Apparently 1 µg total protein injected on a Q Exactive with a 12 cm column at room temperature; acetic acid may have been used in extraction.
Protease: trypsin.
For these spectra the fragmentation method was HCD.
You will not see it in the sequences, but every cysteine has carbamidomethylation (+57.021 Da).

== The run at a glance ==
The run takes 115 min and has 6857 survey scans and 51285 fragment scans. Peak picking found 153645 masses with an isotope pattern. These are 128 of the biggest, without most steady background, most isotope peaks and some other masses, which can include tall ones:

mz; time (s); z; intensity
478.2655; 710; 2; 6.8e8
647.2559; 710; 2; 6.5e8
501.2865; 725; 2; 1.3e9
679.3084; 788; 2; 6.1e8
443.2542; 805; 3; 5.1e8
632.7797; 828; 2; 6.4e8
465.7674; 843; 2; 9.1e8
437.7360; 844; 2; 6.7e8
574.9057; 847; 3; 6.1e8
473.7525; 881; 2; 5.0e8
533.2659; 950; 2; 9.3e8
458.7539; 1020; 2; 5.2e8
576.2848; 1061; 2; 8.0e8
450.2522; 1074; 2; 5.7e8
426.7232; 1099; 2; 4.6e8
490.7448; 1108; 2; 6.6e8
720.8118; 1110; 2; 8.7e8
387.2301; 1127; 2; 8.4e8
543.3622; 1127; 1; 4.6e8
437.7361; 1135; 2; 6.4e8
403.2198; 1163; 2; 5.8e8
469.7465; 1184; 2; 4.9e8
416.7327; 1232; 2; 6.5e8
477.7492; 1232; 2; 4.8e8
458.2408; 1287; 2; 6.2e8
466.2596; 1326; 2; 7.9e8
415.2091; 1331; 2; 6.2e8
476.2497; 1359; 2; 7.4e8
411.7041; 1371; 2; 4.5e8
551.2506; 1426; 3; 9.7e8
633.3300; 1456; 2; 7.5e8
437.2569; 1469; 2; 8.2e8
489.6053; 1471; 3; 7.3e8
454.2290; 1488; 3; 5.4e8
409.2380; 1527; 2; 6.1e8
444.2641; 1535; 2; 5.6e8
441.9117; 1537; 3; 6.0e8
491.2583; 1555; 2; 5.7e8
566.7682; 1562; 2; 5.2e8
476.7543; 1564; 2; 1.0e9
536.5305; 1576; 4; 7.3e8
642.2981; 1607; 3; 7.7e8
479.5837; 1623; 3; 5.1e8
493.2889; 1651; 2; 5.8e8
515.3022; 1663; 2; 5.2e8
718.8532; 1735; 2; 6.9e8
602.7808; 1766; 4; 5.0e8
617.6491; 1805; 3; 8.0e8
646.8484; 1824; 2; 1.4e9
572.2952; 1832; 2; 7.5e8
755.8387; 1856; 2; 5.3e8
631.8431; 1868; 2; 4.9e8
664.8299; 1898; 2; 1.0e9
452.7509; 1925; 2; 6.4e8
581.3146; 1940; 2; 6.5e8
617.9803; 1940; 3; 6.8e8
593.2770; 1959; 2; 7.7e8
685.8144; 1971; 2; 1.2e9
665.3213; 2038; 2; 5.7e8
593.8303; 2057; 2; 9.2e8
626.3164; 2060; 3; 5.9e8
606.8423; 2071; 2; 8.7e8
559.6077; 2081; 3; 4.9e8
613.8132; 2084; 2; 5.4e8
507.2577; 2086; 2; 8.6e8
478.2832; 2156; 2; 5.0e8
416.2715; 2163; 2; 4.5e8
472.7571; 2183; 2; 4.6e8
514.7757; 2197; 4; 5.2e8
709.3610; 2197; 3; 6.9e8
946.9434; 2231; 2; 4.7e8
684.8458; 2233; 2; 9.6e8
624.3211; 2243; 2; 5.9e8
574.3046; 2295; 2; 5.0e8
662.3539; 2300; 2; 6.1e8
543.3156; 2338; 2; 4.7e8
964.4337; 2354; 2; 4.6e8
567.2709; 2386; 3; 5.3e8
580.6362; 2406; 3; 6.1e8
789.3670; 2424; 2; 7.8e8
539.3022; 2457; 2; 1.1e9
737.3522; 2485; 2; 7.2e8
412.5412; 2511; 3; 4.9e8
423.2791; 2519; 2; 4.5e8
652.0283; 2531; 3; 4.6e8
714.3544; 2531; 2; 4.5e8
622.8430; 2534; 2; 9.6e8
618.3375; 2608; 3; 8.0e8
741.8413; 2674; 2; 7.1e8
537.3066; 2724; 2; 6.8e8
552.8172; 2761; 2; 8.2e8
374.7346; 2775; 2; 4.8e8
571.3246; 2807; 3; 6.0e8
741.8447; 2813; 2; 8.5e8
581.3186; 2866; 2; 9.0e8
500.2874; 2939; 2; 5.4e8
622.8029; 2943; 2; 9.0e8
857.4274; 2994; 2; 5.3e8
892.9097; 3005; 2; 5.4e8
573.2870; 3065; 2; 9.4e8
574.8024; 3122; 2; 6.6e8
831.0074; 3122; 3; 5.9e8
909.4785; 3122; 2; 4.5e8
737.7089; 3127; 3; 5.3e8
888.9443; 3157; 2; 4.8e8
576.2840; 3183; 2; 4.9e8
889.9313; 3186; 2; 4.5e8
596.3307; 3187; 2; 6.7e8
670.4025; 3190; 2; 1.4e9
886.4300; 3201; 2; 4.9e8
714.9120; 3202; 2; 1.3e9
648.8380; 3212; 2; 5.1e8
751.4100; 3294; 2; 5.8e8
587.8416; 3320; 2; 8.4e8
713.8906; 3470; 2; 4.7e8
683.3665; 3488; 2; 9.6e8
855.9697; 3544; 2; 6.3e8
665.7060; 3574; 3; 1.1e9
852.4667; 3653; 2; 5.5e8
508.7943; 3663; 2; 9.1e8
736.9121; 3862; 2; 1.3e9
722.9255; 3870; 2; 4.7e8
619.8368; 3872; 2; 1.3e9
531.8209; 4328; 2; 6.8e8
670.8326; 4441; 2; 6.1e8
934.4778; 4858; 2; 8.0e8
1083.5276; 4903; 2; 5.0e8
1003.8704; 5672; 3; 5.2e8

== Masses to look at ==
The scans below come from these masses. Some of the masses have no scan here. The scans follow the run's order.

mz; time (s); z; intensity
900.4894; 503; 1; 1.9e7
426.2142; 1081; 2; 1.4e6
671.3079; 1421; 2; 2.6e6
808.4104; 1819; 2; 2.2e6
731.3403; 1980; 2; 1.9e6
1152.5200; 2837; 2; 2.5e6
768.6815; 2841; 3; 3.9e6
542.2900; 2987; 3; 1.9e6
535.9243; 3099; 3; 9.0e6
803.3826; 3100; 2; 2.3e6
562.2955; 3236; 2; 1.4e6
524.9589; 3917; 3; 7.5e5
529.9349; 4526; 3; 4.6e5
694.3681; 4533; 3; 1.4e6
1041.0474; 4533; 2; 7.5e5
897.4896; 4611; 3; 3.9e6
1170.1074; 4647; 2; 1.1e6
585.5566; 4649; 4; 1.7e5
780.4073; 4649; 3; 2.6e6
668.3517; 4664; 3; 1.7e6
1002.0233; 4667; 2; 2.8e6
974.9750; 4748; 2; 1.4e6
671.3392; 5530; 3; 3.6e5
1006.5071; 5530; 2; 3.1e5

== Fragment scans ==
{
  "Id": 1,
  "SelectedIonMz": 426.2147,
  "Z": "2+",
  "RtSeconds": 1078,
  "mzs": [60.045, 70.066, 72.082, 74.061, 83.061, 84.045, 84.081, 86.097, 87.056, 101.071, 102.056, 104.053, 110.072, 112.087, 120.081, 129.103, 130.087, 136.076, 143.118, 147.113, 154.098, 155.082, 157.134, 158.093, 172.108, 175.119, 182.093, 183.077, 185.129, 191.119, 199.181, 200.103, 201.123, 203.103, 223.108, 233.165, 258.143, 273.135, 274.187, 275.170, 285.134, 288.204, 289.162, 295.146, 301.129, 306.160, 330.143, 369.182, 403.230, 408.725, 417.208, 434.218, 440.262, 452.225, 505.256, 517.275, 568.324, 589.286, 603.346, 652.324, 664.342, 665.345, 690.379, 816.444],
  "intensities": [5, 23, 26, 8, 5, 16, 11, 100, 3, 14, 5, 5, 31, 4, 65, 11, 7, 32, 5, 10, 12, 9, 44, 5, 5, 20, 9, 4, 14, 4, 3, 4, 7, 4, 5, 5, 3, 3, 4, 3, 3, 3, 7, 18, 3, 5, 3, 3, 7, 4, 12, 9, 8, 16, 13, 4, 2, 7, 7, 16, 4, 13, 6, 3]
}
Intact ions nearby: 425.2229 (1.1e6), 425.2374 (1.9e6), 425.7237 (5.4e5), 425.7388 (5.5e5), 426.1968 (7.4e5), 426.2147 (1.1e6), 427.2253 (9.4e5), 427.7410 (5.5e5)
Potential peptides: {"QAFAQMR": "99%"}
Fragment annotation: Q-NH3 immonium 84.045; a1 101.071; M immonium 104.053; R-NH3 immonium 112.087; F immonium 120.081; y1-NH3 158.093; a2 172.108; y1 175.119; b2-H2O 182.093; b2-NH3 183.077; b2 200.103; y2 306.160; b3-NH3 330.143; precursor-H2O 2+ 417.208; y3 434.218; y4 505.256; y5 652.324

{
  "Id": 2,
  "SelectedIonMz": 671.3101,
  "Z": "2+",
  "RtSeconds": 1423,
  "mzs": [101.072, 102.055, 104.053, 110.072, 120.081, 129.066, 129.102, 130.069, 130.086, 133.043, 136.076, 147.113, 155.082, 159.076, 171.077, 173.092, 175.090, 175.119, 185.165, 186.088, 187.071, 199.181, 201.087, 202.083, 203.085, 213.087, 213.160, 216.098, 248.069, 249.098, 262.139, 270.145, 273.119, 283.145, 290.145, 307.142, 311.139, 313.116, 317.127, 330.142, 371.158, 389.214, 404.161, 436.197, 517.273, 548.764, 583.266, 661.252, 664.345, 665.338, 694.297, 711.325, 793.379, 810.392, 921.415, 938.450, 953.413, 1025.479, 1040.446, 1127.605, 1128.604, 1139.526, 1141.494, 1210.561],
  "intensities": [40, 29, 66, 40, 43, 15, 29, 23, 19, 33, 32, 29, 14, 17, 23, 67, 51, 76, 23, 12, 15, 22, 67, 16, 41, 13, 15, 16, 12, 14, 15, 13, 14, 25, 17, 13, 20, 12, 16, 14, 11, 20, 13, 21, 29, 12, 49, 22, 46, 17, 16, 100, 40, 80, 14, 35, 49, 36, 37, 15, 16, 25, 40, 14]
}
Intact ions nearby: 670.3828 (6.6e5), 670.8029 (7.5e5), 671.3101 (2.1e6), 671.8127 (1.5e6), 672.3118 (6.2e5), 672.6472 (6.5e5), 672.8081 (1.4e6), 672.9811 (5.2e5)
Potential peptides: {"MANSQVQFCTR": "99%"}
Fragment annotation: Q immonium 101.072; M immonium 104.053; F immonium 120.081; C(cam) immonium 133.043; a2 175.090; y1 175.119; internal AN 186.088; internal NS 202.083; b2 203.085; internal SQ 216.098; internal ANS 273.119; b3 317.127; internal NSQ 330.142; b4 404.161; y3 436.197; y4 583.266; y5-NH3 694.297; y5 711.325; y6 810.392; y7-NH3 921.415; y7 938.450; y8 1025.479; y9 1139.526; y10 1210.561

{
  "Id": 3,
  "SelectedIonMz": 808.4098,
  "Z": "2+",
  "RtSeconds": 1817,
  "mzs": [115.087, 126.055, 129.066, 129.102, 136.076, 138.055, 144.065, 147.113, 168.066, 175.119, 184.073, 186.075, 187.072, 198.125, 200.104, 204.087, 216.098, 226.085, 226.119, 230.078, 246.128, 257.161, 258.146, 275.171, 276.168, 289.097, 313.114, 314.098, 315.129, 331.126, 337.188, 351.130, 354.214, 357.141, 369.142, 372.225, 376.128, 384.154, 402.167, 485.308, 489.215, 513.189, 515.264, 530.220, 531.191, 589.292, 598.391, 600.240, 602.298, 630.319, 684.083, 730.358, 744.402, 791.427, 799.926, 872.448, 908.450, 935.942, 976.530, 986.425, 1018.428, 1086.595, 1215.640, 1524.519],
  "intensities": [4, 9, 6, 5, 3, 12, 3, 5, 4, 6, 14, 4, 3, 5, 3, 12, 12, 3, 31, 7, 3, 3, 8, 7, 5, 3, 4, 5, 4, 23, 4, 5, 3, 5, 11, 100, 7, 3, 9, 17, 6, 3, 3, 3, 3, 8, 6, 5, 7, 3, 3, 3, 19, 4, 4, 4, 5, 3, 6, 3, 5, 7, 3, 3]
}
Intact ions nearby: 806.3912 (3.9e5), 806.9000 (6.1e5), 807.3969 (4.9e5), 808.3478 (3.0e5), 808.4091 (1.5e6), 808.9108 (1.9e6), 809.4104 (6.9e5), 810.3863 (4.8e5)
Potential peptides: {"TNDAQSCQIIIPQK": "99%"}
Fragment annotation: y1-H2O 129.102; y1 147.113; internal DA 187.072; internal PQ-CO 198.125; internal AQ 200.104; b2 216.098; internal PQ 226.119; internal ND 230.078; y2-H2O 257.161; y2-NH3 258.146; y2 275.171; internal CQ 289.097; b3-H2O 313.114; b3-NH3 314.098; internal DAQ 315.129; b3 331.126; y3-H2O 354.214; y3 372.225; internal QSC 376.128; b4-H2O 384.154; y4 485.308; internal SCQI 489.215; internal CQII 515.264; b5 530.220; y5 598.391; b9 1018.428; y9 1086.595

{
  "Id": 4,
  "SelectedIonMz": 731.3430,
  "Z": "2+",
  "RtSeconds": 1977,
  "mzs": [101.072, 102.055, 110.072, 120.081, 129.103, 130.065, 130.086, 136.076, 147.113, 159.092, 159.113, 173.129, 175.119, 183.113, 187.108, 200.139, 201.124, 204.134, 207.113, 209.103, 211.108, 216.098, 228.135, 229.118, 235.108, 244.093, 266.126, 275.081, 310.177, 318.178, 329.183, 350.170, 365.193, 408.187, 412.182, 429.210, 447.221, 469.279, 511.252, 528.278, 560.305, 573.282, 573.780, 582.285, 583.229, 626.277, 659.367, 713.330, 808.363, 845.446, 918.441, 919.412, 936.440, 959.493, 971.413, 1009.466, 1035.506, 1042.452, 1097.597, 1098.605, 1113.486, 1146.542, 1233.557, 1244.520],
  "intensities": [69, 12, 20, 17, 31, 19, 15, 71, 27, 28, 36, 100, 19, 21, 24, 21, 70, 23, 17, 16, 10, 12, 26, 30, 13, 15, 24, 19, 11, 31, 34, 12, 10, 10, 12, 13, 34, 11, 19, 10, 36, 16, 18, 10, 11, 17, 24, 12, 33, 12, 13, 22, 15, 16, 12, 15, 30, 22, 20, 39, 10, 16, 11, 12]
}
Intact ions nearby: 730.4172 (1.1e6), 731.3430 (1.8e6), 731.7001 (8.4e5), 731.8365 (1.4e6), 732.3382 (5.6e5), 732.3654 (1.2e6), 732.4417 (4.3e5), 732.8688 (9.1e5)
Potential peptides: {"VENCNWVIENGK": "99%"}
Fragment annotation: E immonium 102.055; y1-H2O 129.103; y1-NH3 130.086; y1 147.113; W immonium 159.092; y2-NH3 187.108; a2 201.124; y2 204.134; b2-H2O 211.108; b2 229.118; y3 318.178; y4-H2O 429.210; y4 447.221; internal WVIE 528.278; y5 560.305; y6 659.367; y7 845.446; y8 959.493; y10 1233.557

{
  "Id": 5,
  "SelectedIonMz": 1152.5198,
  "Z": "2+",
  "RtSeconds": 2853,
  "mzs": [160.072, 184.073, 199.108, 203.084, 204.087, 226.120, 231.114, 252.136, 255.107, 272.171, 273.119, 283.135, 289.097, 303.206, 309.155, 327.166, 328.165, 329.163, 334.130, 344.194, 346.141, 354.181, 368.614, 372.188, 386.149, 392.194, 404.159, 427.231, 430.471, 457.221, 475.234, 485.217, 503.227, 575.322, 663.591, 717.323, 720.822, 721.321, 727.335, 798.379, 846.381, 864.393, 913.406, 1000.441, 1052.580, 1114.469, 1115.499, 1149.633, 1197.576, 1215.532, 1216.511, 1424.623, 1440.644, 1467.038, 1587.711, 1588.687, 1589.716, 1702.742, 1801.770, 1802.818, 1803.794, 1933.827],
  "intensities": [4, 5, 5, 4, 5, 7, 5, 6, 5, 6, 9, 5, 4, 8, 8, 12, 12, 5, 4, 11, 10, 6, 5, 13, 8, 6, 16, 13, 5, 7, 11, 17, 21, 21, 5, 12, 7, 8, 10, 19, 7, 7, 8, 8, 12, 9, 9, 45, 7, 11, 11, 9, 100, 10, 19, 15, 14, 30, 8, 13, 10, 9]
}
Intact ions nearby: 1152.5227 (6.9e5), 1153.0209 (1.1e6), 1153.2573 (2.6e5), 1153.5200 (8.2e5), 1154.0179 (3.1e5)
Potential peptides: {"VGGSAMVDFPQTNSDACTYGVK": "99%"}
Fragment annotation: internal AM 203.084; internal PQ 226.120; internal MV 231.114; internal GGSA 273.119; b4-H2O 283.135; y3 303.206; internal PQT-H2O 309.155; internal PQT 327.166; a5 344.194; internal MVD 346.141; b5-H2O 354.181; b5 372.188; a6 475.234; b6-H2O 485.217; b6 503.227; b8 717.323; y13 2+ 720.822; y13 2+ iso1 721.321; y6 727.335; y7 798.379; b9-H2O 846.381; b9 864.393; y8 913.406; y9 1000.441; y10 1114.469; y11 1215.532; y13 1440.644; y14 1587.711; y15 1702.742

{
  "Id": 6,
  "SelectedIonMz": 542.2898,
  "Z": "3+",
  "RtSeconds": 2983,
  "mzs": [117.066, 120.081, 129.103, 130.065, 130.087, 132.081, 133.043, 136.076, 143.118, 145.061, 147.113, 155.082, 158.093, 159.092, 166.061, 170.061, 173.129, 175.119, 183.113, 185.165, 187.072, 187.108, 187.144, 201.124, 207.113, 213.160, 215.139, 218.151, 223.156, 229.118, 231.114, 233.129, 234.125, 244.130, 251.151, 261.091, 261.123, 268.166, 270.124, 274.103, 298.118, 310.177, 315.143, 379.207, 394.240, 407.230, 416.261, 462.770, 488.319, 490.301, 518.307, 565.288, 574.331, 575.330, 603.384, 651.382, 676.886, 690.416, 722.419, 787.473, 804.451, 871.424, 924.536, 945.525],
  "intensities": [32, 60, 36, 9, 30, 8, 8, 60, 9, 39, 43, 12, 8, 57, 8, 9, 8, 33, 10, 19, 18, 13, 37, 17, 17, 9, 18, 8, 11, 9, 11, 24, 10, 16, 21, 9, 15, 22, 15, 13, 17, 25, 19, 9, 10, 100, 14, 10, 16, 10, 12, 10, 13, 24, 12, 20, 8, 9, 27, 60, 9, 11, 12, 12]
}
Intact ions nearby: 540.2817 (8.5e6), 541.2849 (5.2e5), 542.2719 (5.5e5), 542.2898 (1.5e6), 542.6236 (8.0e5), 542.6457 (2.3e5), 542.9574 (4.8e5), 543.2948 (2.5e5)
Potential peptides: {"SGEWQLHPGIIPYK": "99%"}
Fragment annotation: a2 117.066; y1-H2O 129.103; y1-NH3 130.087; Y immonium 136.076; b2 145.061; y1 147.113; W immonium 159.092; internal PGI 268.166; b3 274.103; y2 310.177; internal QLH 379.207; y7 2+ 394.240; y3 407.230; y8 2+ 462.770; internal WQLH 565.288; y6 690.416; y7 787.473; y8 924.536

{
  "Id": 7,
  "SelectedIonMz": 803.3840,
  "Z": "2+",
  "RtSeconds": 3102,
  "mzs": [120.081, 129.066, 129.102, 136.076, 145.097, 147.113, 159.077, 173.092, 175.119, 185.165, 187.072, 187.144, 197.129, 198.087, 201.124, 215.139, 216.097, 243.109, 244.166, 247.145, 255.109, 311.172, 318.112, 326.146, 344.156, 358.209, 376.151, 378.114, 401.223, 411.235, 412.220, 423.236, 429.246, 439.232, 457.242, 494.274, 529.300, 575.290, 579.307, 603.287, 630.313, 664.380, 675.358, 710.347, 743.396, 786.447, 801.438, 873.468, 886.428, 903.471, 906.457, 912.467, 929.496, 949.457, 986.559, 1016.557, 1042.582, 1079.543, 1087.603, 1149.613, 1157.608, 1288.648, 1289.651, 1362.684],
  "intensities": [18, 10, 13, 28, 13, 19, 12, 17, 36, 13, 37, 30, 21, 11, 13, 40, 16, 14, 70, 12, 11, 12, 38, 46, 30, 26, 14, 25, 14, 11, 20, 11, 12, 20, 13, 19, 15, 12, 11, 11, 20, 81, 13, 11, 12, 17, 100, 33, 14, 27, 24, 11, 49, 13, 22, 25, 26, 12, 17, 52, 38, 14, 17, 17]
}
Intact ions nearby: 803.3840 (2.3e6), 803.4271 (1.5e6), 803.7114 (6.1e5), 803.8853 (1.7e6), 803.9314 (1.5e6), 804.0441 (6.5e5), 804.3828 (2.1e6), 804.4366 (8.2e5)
Potential peptides: {"GEMMDLQHGLAFTR": "99%"}
Fragment annotation: F immonium 120.081; a2 159.077; y1 175.119; b2 187.072; b3 318.112; internal MMD 378.114; y7 2+ 401.223; y3 423.236; y4 494.274; y10 2+ 579.307; y6 664.380; y12 2+ 710.347; y7 801.438; y8-NH3 912.467; y8 929.496; y9 1042.582; y10 1157.608; y11 1288.648; y11 iso1 1289.651
Likely interfering peptide: AGNTIYLSGSLGLDPK, 2+, precursor 803.43. Ions: b2 129.066; y1 147.113; b3 243.109; y2 244.166; b4 344.156; b5 457.242; y5 529.300; y9 873.468; y10 986.559; y11 1149.613; b14 1362.684

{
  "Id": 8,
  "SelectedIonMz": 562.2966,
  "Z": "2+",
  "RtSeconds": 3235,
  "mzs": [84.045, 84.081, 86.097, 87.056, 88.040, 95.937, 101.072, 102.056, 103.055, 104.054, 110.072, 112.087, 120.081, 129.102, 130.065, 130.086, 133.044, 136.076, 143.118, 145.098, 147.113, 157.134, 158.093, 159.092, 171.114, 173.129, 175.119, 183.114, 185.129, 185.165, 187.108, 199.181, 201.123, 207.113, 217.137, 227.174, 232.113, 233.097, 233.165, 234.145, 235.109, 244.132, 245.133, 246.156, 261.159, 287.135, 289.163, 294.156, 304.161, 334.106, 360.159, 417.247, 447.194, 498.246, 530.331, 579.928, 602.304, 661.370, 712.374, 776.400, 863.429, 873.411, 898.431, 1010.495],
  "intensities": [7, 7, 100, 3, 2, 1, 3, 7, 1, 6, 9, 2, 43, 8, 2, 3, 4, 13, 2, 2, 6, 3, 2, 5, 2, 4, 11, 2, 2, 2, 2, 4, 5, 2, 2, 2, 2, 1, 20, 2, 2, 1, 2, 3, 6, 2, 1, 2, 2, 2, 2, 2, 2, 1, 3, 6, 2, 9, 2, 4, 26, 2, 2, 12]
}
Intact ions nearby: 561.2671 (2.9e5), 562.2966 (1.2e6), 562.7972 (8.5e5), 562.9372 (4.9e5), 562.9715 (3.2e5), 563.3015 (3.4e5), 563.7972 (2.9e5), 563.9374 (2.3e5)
Potential peptides: {"IFSDMLLER": "99%"}
Fragment annotation: E-H2O immonium 84.045; L/I immonium 86.097; D immonium 88.040; E immonium 102.056; M immonium 104.054; R-NH3 immonium 112.087; F immonium 120.081; y1-NH3 158.093; y1 175.119; internal LL-CO 199.181; internal FS-CO 207.113; internal ML-CO 217.137; internal LL 227.174; a2 233.165; internal FS 235.109; internal ML 245.133; b2 261.159; y2-NH3 287.135; y2 304.161; internal SDM 334.106; internal DML 360.159; y3 417.247; internal SDML 447.194; y4 530.331; y5 661.370; y6 776.400; y7 863.429; y8 1010.495

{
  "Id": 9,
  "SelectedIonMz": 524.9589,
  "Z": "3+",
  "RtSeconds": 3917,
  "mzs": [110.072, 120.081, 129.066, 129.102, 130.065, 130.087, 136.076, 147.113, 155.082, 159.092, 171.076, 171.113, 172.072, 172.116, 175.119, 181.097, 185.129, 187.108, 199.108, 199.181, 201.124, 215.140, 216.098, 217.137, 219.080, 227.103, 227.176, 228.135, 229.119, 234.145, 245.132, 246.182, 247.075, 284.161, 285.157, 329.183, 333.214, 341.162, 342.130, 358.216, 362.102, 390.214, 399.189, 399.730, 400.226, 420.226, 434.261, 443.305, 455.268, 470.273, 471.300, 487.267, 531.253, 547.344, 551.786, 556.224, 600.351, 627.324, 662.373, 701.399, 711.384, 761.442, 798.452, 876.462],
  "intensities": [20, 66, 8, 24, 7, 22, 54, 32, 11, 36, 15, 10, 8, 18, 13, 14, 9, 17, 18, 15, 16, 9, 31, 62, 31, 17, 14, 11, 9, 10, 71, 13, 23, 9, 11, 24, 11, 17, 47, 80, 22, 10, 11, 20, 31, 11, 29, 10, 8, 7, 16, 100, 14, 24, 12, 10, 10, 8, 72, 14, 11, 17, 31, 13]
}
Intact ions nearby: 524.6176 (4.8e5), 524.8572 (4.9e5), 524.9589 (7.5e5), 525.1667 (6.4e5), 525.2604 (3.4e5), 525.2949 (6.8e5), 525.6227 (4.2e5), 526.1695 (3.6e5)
Potential peptides: {"MILLPEDVDLTSVK": "99%"}
Fragment annotation: y1-H2O 129.102; y1-NH3 130.087; y1 147.113; a2 217.137; b2 245.132; y2 246.182; y3 333.214; internal PED 342.130; b3 358.216; y4 434.261; a4 443.305; b4 471.300; y5 547.344; y10 2+ 551.786; internal PEDVD 556.224; y6 662.373; y7 761.442; y8 876.462
Likely interfering peptide: TNLAMLEPTLPGWK, 3+, precursor 524.28. Ions: b2 216.098; b3 329.183; y3 390.214; y4 487.267; y5 600.351; y6 701.399; y7 798.452

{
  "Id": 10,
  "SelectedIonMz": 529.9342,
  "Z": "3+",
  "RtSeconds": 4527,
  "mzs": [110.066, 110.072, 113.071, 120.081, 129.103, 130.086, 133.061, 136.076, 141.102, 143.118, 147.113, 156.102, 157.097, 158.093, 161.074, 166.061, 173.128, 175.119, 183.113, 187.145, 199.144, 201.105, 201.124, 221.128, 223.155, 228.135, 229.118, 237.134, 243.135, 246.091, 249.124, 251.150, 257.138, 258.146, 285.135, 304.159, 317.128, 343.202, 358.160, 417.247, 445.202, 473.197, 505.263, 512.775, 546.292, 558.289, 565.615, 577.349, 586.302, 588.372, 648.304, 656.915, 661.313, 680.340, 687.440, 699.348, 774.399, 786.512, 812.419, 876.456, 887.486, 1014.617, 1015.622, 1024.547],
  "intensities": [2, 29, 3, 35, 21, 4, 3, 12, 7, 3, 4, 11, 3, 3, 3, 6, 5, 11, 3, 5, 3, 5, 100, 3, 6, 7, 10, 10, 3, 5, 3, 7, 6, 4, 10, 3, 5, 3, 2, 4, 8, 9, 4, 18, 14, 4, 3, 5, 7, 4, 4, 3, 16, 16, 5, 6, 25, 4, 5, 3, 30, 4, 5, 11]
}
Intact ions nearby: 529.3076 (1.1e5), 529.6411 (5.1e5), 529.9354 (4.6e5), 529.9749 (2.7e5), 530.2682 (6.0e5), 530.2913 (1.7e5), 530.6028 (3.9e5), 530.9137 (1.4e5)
Potential peptides: {"DIGMFHLIDEIER": "99%"}
Fragment annotation: H immonium 110.072; F immonium 120.081; y1-NH3 158.093; y1 175.119; a2 201.124; internal HL-CO 223.155; b2 229.118; internal EI 243.135; internal HL 251.150; internal FH-CO 257.138; a3 258.146; internal FH 285.135; y2 304.159; internal IDE 358.160; y3 417.247; internal GMFH 473.197; y8 2+ 512.775; y4 546.292; y9 2+ 586.302; y5 661.313; y11 2+ 680.340; y6 774.399; y7 887.486; y8 1024.547

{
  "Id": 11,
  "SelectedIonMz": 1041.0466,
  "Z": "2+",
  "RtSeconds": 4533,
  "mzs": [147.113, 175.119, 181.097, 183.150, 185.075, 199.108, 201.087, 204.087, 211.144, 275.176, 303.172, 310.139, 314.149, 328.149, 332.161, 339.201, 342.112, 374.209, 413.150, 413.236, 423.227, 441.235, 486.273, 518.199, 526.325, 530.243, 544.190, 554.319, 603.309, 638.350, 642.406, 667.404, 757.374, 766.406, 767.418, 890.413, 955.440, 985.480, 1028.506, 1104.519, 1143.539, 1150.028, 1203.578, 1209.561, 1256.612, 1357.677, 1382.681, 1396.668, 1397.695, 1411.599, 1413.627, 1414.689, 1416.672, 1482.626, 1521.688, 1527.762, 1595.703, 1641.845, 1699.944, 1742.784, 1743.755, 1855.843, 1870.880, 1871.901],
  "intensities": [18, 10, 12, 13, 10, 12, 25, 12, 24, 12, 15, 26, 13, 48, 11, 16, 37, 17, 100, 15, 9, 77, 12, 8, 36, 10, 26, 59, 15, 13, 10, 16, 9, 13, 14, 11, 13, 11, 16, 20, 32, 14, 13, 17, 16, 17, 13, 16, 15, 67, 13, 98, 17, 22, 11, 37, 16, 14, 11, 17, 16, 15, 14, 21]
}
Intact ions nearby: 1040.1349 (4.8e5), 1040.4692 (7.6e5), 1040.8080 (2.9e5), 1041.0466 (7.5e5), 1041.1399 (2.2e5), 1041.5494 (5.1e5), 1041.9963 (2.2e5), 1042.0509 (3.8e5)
Potential peptides: {"IPTELIGTIDFDQSGSFLK": "99%"}
Fragment annotation: y1 147.113; a2 183.150; b2 211.144; internal PTE-H2O 310.139; internal PTE 328.149; b4-H2O 423.227; b4 441.235; a5 526.325; b5 554.319; y6 638.350; b6 667.404; y7 766.406; y9 1028.506; y10 1143.539; y11 1256.612; y12 1357.677; y13-H2O 1396.668; y13 1414.689; y14 1527.762

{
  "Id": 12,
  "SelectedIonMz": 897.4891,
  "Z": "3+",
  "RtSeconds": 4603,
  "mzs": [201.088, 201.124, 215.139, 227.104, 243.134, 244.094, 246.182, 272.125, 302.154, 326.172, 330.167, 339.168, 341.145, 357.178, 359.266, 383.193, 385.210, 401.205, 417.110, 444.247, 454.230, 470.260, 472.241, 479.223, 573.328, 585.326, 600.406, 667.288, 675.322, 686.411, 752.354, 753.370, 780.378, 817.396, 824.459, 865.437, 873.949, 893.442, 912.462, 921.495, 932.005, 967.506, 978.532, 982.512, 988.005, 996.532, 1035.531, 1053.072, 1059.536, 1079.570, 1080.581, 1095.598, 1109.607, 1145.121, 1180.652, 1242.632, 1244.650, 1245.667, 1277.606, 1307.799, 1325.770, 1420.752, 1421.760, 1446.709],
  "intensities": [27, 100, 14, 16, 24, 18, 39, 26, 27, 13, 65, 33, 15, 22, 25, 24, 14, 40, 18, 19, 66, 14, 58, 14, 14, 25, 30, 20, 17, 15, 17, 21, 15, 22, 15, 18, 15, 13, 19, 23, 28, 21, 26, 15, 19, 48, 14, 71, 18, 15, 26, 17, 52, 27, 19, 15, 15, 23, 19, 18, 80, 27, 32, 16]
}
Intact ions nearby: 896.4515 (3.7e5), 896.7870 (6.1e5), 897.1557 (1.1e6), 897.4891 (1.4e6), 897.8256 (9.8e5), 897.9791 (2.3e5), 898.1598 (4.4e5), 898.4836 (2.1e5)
Potential peptides: none found

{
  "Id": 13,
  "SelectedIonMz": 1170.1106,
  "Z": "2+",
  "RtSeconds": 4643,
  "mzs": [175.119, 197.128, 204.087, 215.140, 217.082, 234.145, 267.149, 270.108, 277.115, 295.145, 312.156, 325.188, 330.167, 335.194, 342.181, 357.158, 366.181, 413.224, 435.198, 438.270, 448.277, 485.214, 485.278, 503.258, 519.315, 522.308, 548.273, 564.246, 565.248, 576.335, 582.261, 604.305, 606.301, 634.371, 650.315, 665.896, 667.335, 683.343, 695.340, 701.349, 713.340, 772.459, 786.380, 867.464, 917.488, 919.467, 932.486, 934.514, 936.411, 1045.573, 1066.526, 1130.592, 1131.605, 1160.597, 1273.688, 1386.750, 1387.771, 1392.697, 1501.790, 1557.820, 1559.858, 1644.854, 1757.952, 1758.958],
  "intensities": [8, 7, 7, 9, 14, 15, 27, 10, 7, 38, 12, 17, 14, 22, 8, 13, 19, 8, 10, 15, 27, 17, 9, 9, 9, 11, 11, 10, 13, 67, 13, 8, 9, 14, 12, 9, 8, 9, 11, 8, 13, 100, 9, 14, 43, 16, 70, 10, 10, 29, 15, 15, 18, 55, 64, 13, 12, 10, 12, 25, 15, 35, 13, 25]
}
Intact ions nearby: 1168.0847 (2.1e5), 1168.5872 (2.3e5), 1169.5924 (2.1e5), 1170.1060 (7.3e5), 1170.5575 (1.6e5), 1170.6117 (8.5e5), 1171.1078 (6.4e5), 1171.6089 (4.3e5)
Potential peptides: {"FFASELSGNIIDICPVGALTSK": "90%"}
Fragment annotation: internal PV 197.128; internal LT 215.140; internal SE 217.082; y2 234.145; a2 267.149; b2 295.145; internal SEL-H2O 312.156; internal PVGA 325.188; internal SEL 330.167; y3 335.194; internal CPV 357.158; b3 366.181; b4-H2O 435.198; internal PVGAL 438.270; y4 448.277; y5 519.315; b5-H2O 564.246; y6 576.335; b5 582.261; b6 695.340; y8 772.459; y9 932.486; b9-NH3 936.411; y10 1045.573; b10 1066.526; y11 1160.597; y12 1273.688; y15 1557.820; y16 1644.854; y17 1757.952; y17 iso1 1758.958

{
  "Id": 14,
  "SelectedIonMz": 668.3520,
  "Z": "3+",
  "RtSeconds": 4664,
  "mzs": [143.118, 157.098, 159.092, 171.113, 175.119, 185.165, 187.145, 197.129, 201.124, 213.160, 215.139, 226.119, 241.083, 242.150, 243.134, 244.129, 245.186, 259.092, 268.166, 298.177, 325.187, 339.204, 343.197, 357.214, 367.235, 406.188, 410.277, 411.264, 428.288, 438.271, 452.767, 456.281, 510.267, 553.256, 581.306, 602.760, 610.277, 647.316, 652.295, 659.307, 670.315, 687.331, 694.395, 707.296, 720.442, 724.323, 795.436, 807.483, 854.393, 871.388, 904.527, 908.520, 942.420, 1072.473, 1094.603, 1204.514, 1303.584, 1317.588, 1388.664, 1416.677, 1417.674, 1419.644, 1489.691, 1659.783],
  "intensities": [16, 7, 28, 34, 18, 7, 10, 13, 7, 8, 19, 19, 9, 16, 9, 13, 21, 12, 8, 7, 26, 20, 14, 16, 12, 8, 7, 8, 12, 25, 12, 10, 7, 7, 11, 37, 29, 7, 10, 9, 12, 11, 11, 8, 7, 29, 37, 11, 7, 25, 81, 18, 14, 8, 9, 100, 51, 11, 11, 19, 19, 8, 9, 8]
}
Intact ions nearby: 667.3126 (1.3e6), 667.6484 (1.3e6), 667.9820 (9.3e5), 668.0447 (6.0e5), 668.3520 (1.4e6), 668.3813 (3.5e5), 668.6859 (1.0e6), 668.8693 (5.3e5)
Potential peptides: {"VAATLPSDEELRDFDVLI": "90%"}
Fragment annotation: a2 143.118; b2 171.113; b3 242.150; y2 245.186; b4-H2O 325.187; b4 343.197; a5 428.288; b5-H2O 438.271; b5 456.281; b15 1659.783
Likely interfering peptide: QTTVQEIEEAFNGFCAR, 3+, precursor 667.31. Ions: y1 175.119; y3 406.188; y4 553.256; y5 610.277; b6 687.331; y6 724.323; y7 871.388; y8 942.420

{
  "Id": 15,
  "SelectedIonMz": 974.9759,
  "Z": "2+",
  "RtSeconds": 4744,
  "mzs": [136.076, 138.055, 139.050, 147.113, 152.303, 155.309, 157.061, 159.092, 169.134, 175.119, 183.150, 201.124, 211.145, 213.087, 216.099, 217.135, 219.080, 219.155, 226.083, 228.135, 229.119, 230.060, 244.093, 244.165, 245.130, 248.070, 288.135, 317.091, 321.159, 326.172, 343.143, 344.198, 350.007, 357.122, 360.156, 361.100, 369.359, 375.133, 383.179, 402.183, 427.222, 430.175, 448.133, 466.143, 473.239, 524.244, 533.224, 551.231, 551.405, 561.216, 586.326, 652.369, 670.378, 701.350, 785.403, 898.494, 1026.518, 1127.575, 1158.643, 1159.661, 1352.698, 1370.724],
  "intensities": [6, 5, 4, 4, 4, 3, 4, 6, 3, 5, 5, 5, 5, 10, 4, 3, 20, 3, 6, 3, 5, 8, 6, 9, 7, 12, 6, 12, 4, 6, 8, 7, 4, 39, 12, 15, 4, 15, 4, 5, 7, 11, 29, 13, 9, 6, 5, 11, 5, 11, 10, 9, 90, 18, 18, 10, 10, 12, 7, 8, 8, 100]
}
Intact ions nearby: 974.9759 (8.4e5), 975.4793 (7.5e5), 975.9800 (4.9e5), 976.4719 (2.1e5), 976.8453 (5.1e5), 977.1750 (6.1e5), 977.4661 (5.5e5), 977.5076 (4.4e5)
Potential peptides: {"MSCSIPDFLLDPLDTPK": "99%"}
Fragment annotation: y1 147.113; internal IP-CO 183.150; internal SI 201.124; internal IP 211.145; internal PD 213.087; b2 219.080; internal LD 229.119; internal SC-H2O 230.060; y2 244.165; internal SC 248.070; internal IPD 326.172; internal PDF 360.156; b3-H2O 361.100; internal PLDT 427.222; b4-H2O 448.133; b4 466.143; internal IPDF 473.239; b5-H2O 561.216; internal PDFLL 586.326; y6-H2O 652.369; y6 670.378; internal PDFLLD 701.350; y7 785.403; y8 898.494; y10 1158.643; y12 1370.724

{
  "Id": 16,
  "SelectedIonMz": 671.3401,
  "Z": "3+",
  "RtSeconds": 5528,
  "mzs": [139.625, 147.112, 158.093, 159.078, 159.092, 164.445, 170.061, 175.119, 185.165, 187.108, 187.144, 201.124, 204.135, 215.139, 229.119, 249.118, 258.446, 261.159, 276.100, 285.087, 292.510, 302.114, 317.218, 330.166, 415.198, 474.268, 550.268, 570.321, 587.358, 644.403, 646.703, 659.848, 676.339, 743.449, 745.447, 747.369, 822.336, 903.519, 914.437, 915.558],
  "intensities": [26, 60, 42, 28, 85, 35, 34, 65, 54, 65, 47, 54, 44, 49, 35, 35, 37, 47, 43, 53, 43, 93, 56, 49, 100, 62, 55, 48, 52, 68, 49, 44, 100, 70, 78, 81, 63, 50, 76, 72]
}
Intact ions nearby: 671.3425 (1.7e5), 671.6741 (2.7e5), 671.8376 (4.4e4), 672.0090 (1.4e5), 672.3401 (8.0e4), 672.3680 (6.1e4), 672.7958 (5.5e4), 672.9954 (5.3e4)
Potential peptides: {"WDIYEDFQGLTLDVIGK": "99%"}
Fragment annotation: y1 147.112; W immonium 159.092; y2-NH3 187.108; y2 204.135; b2 302.114; y3 317.218; internal TLD 330.166; b3 415.198; y6 644.403; y7 745.447; b6 822.336; y9 915.558

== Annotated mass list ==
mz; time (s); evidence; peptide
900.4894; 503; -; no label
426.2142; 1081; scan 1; QAFAQMR
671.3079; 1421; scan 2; MANSQVQFCTR
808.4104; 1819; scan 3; TNDAQSCQIIIPQK
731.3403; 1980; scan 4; VENCNWVIENGK
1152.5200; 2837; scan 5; VGGSAMVDFPQTNSDACTYGVK
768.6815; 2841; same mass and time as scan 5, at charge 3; VGGSAMVDFPQTNSDACTYGVK
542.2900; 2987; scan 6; SGEWQLHPGIIPYK
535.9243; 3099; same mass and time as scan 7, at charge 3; GEMMDLQHGLAFTR
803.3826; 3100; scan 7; GEMMDLQHGLAFTR
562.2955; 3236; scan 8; IFSDMLLER
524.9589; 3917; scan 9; MILLPEDVDLTSVK
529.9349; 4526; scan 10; DIGMFHLIDEIER
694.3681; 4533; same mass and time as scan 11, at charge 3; IPTELIGTIDFDQSGSFLK
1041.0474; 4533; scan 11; IPTELIGTIDFDQSGSFLK
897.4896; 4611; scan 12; no label
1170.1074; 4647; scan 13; FFASELSGNIIDICPVGALTSK
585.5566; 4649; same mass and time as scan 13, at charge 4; FFASELSGNIIDICPVGALTSK
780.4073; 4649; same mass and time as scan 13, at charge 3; FFASELSGNIIDICPVGALTSK
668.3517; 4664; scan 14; VAATLPSDEELRDFDVLI
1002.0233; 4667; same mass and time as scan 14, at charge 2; VAATLPSDEELRDFDVLI
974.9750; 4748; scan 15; MSCSIPDFLLDPLDTPK
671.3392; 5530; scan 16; WDIYEDFQGLTLDVIGK
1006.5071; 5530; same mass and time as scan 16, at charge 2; WDIYEDFQGLTLDVIGK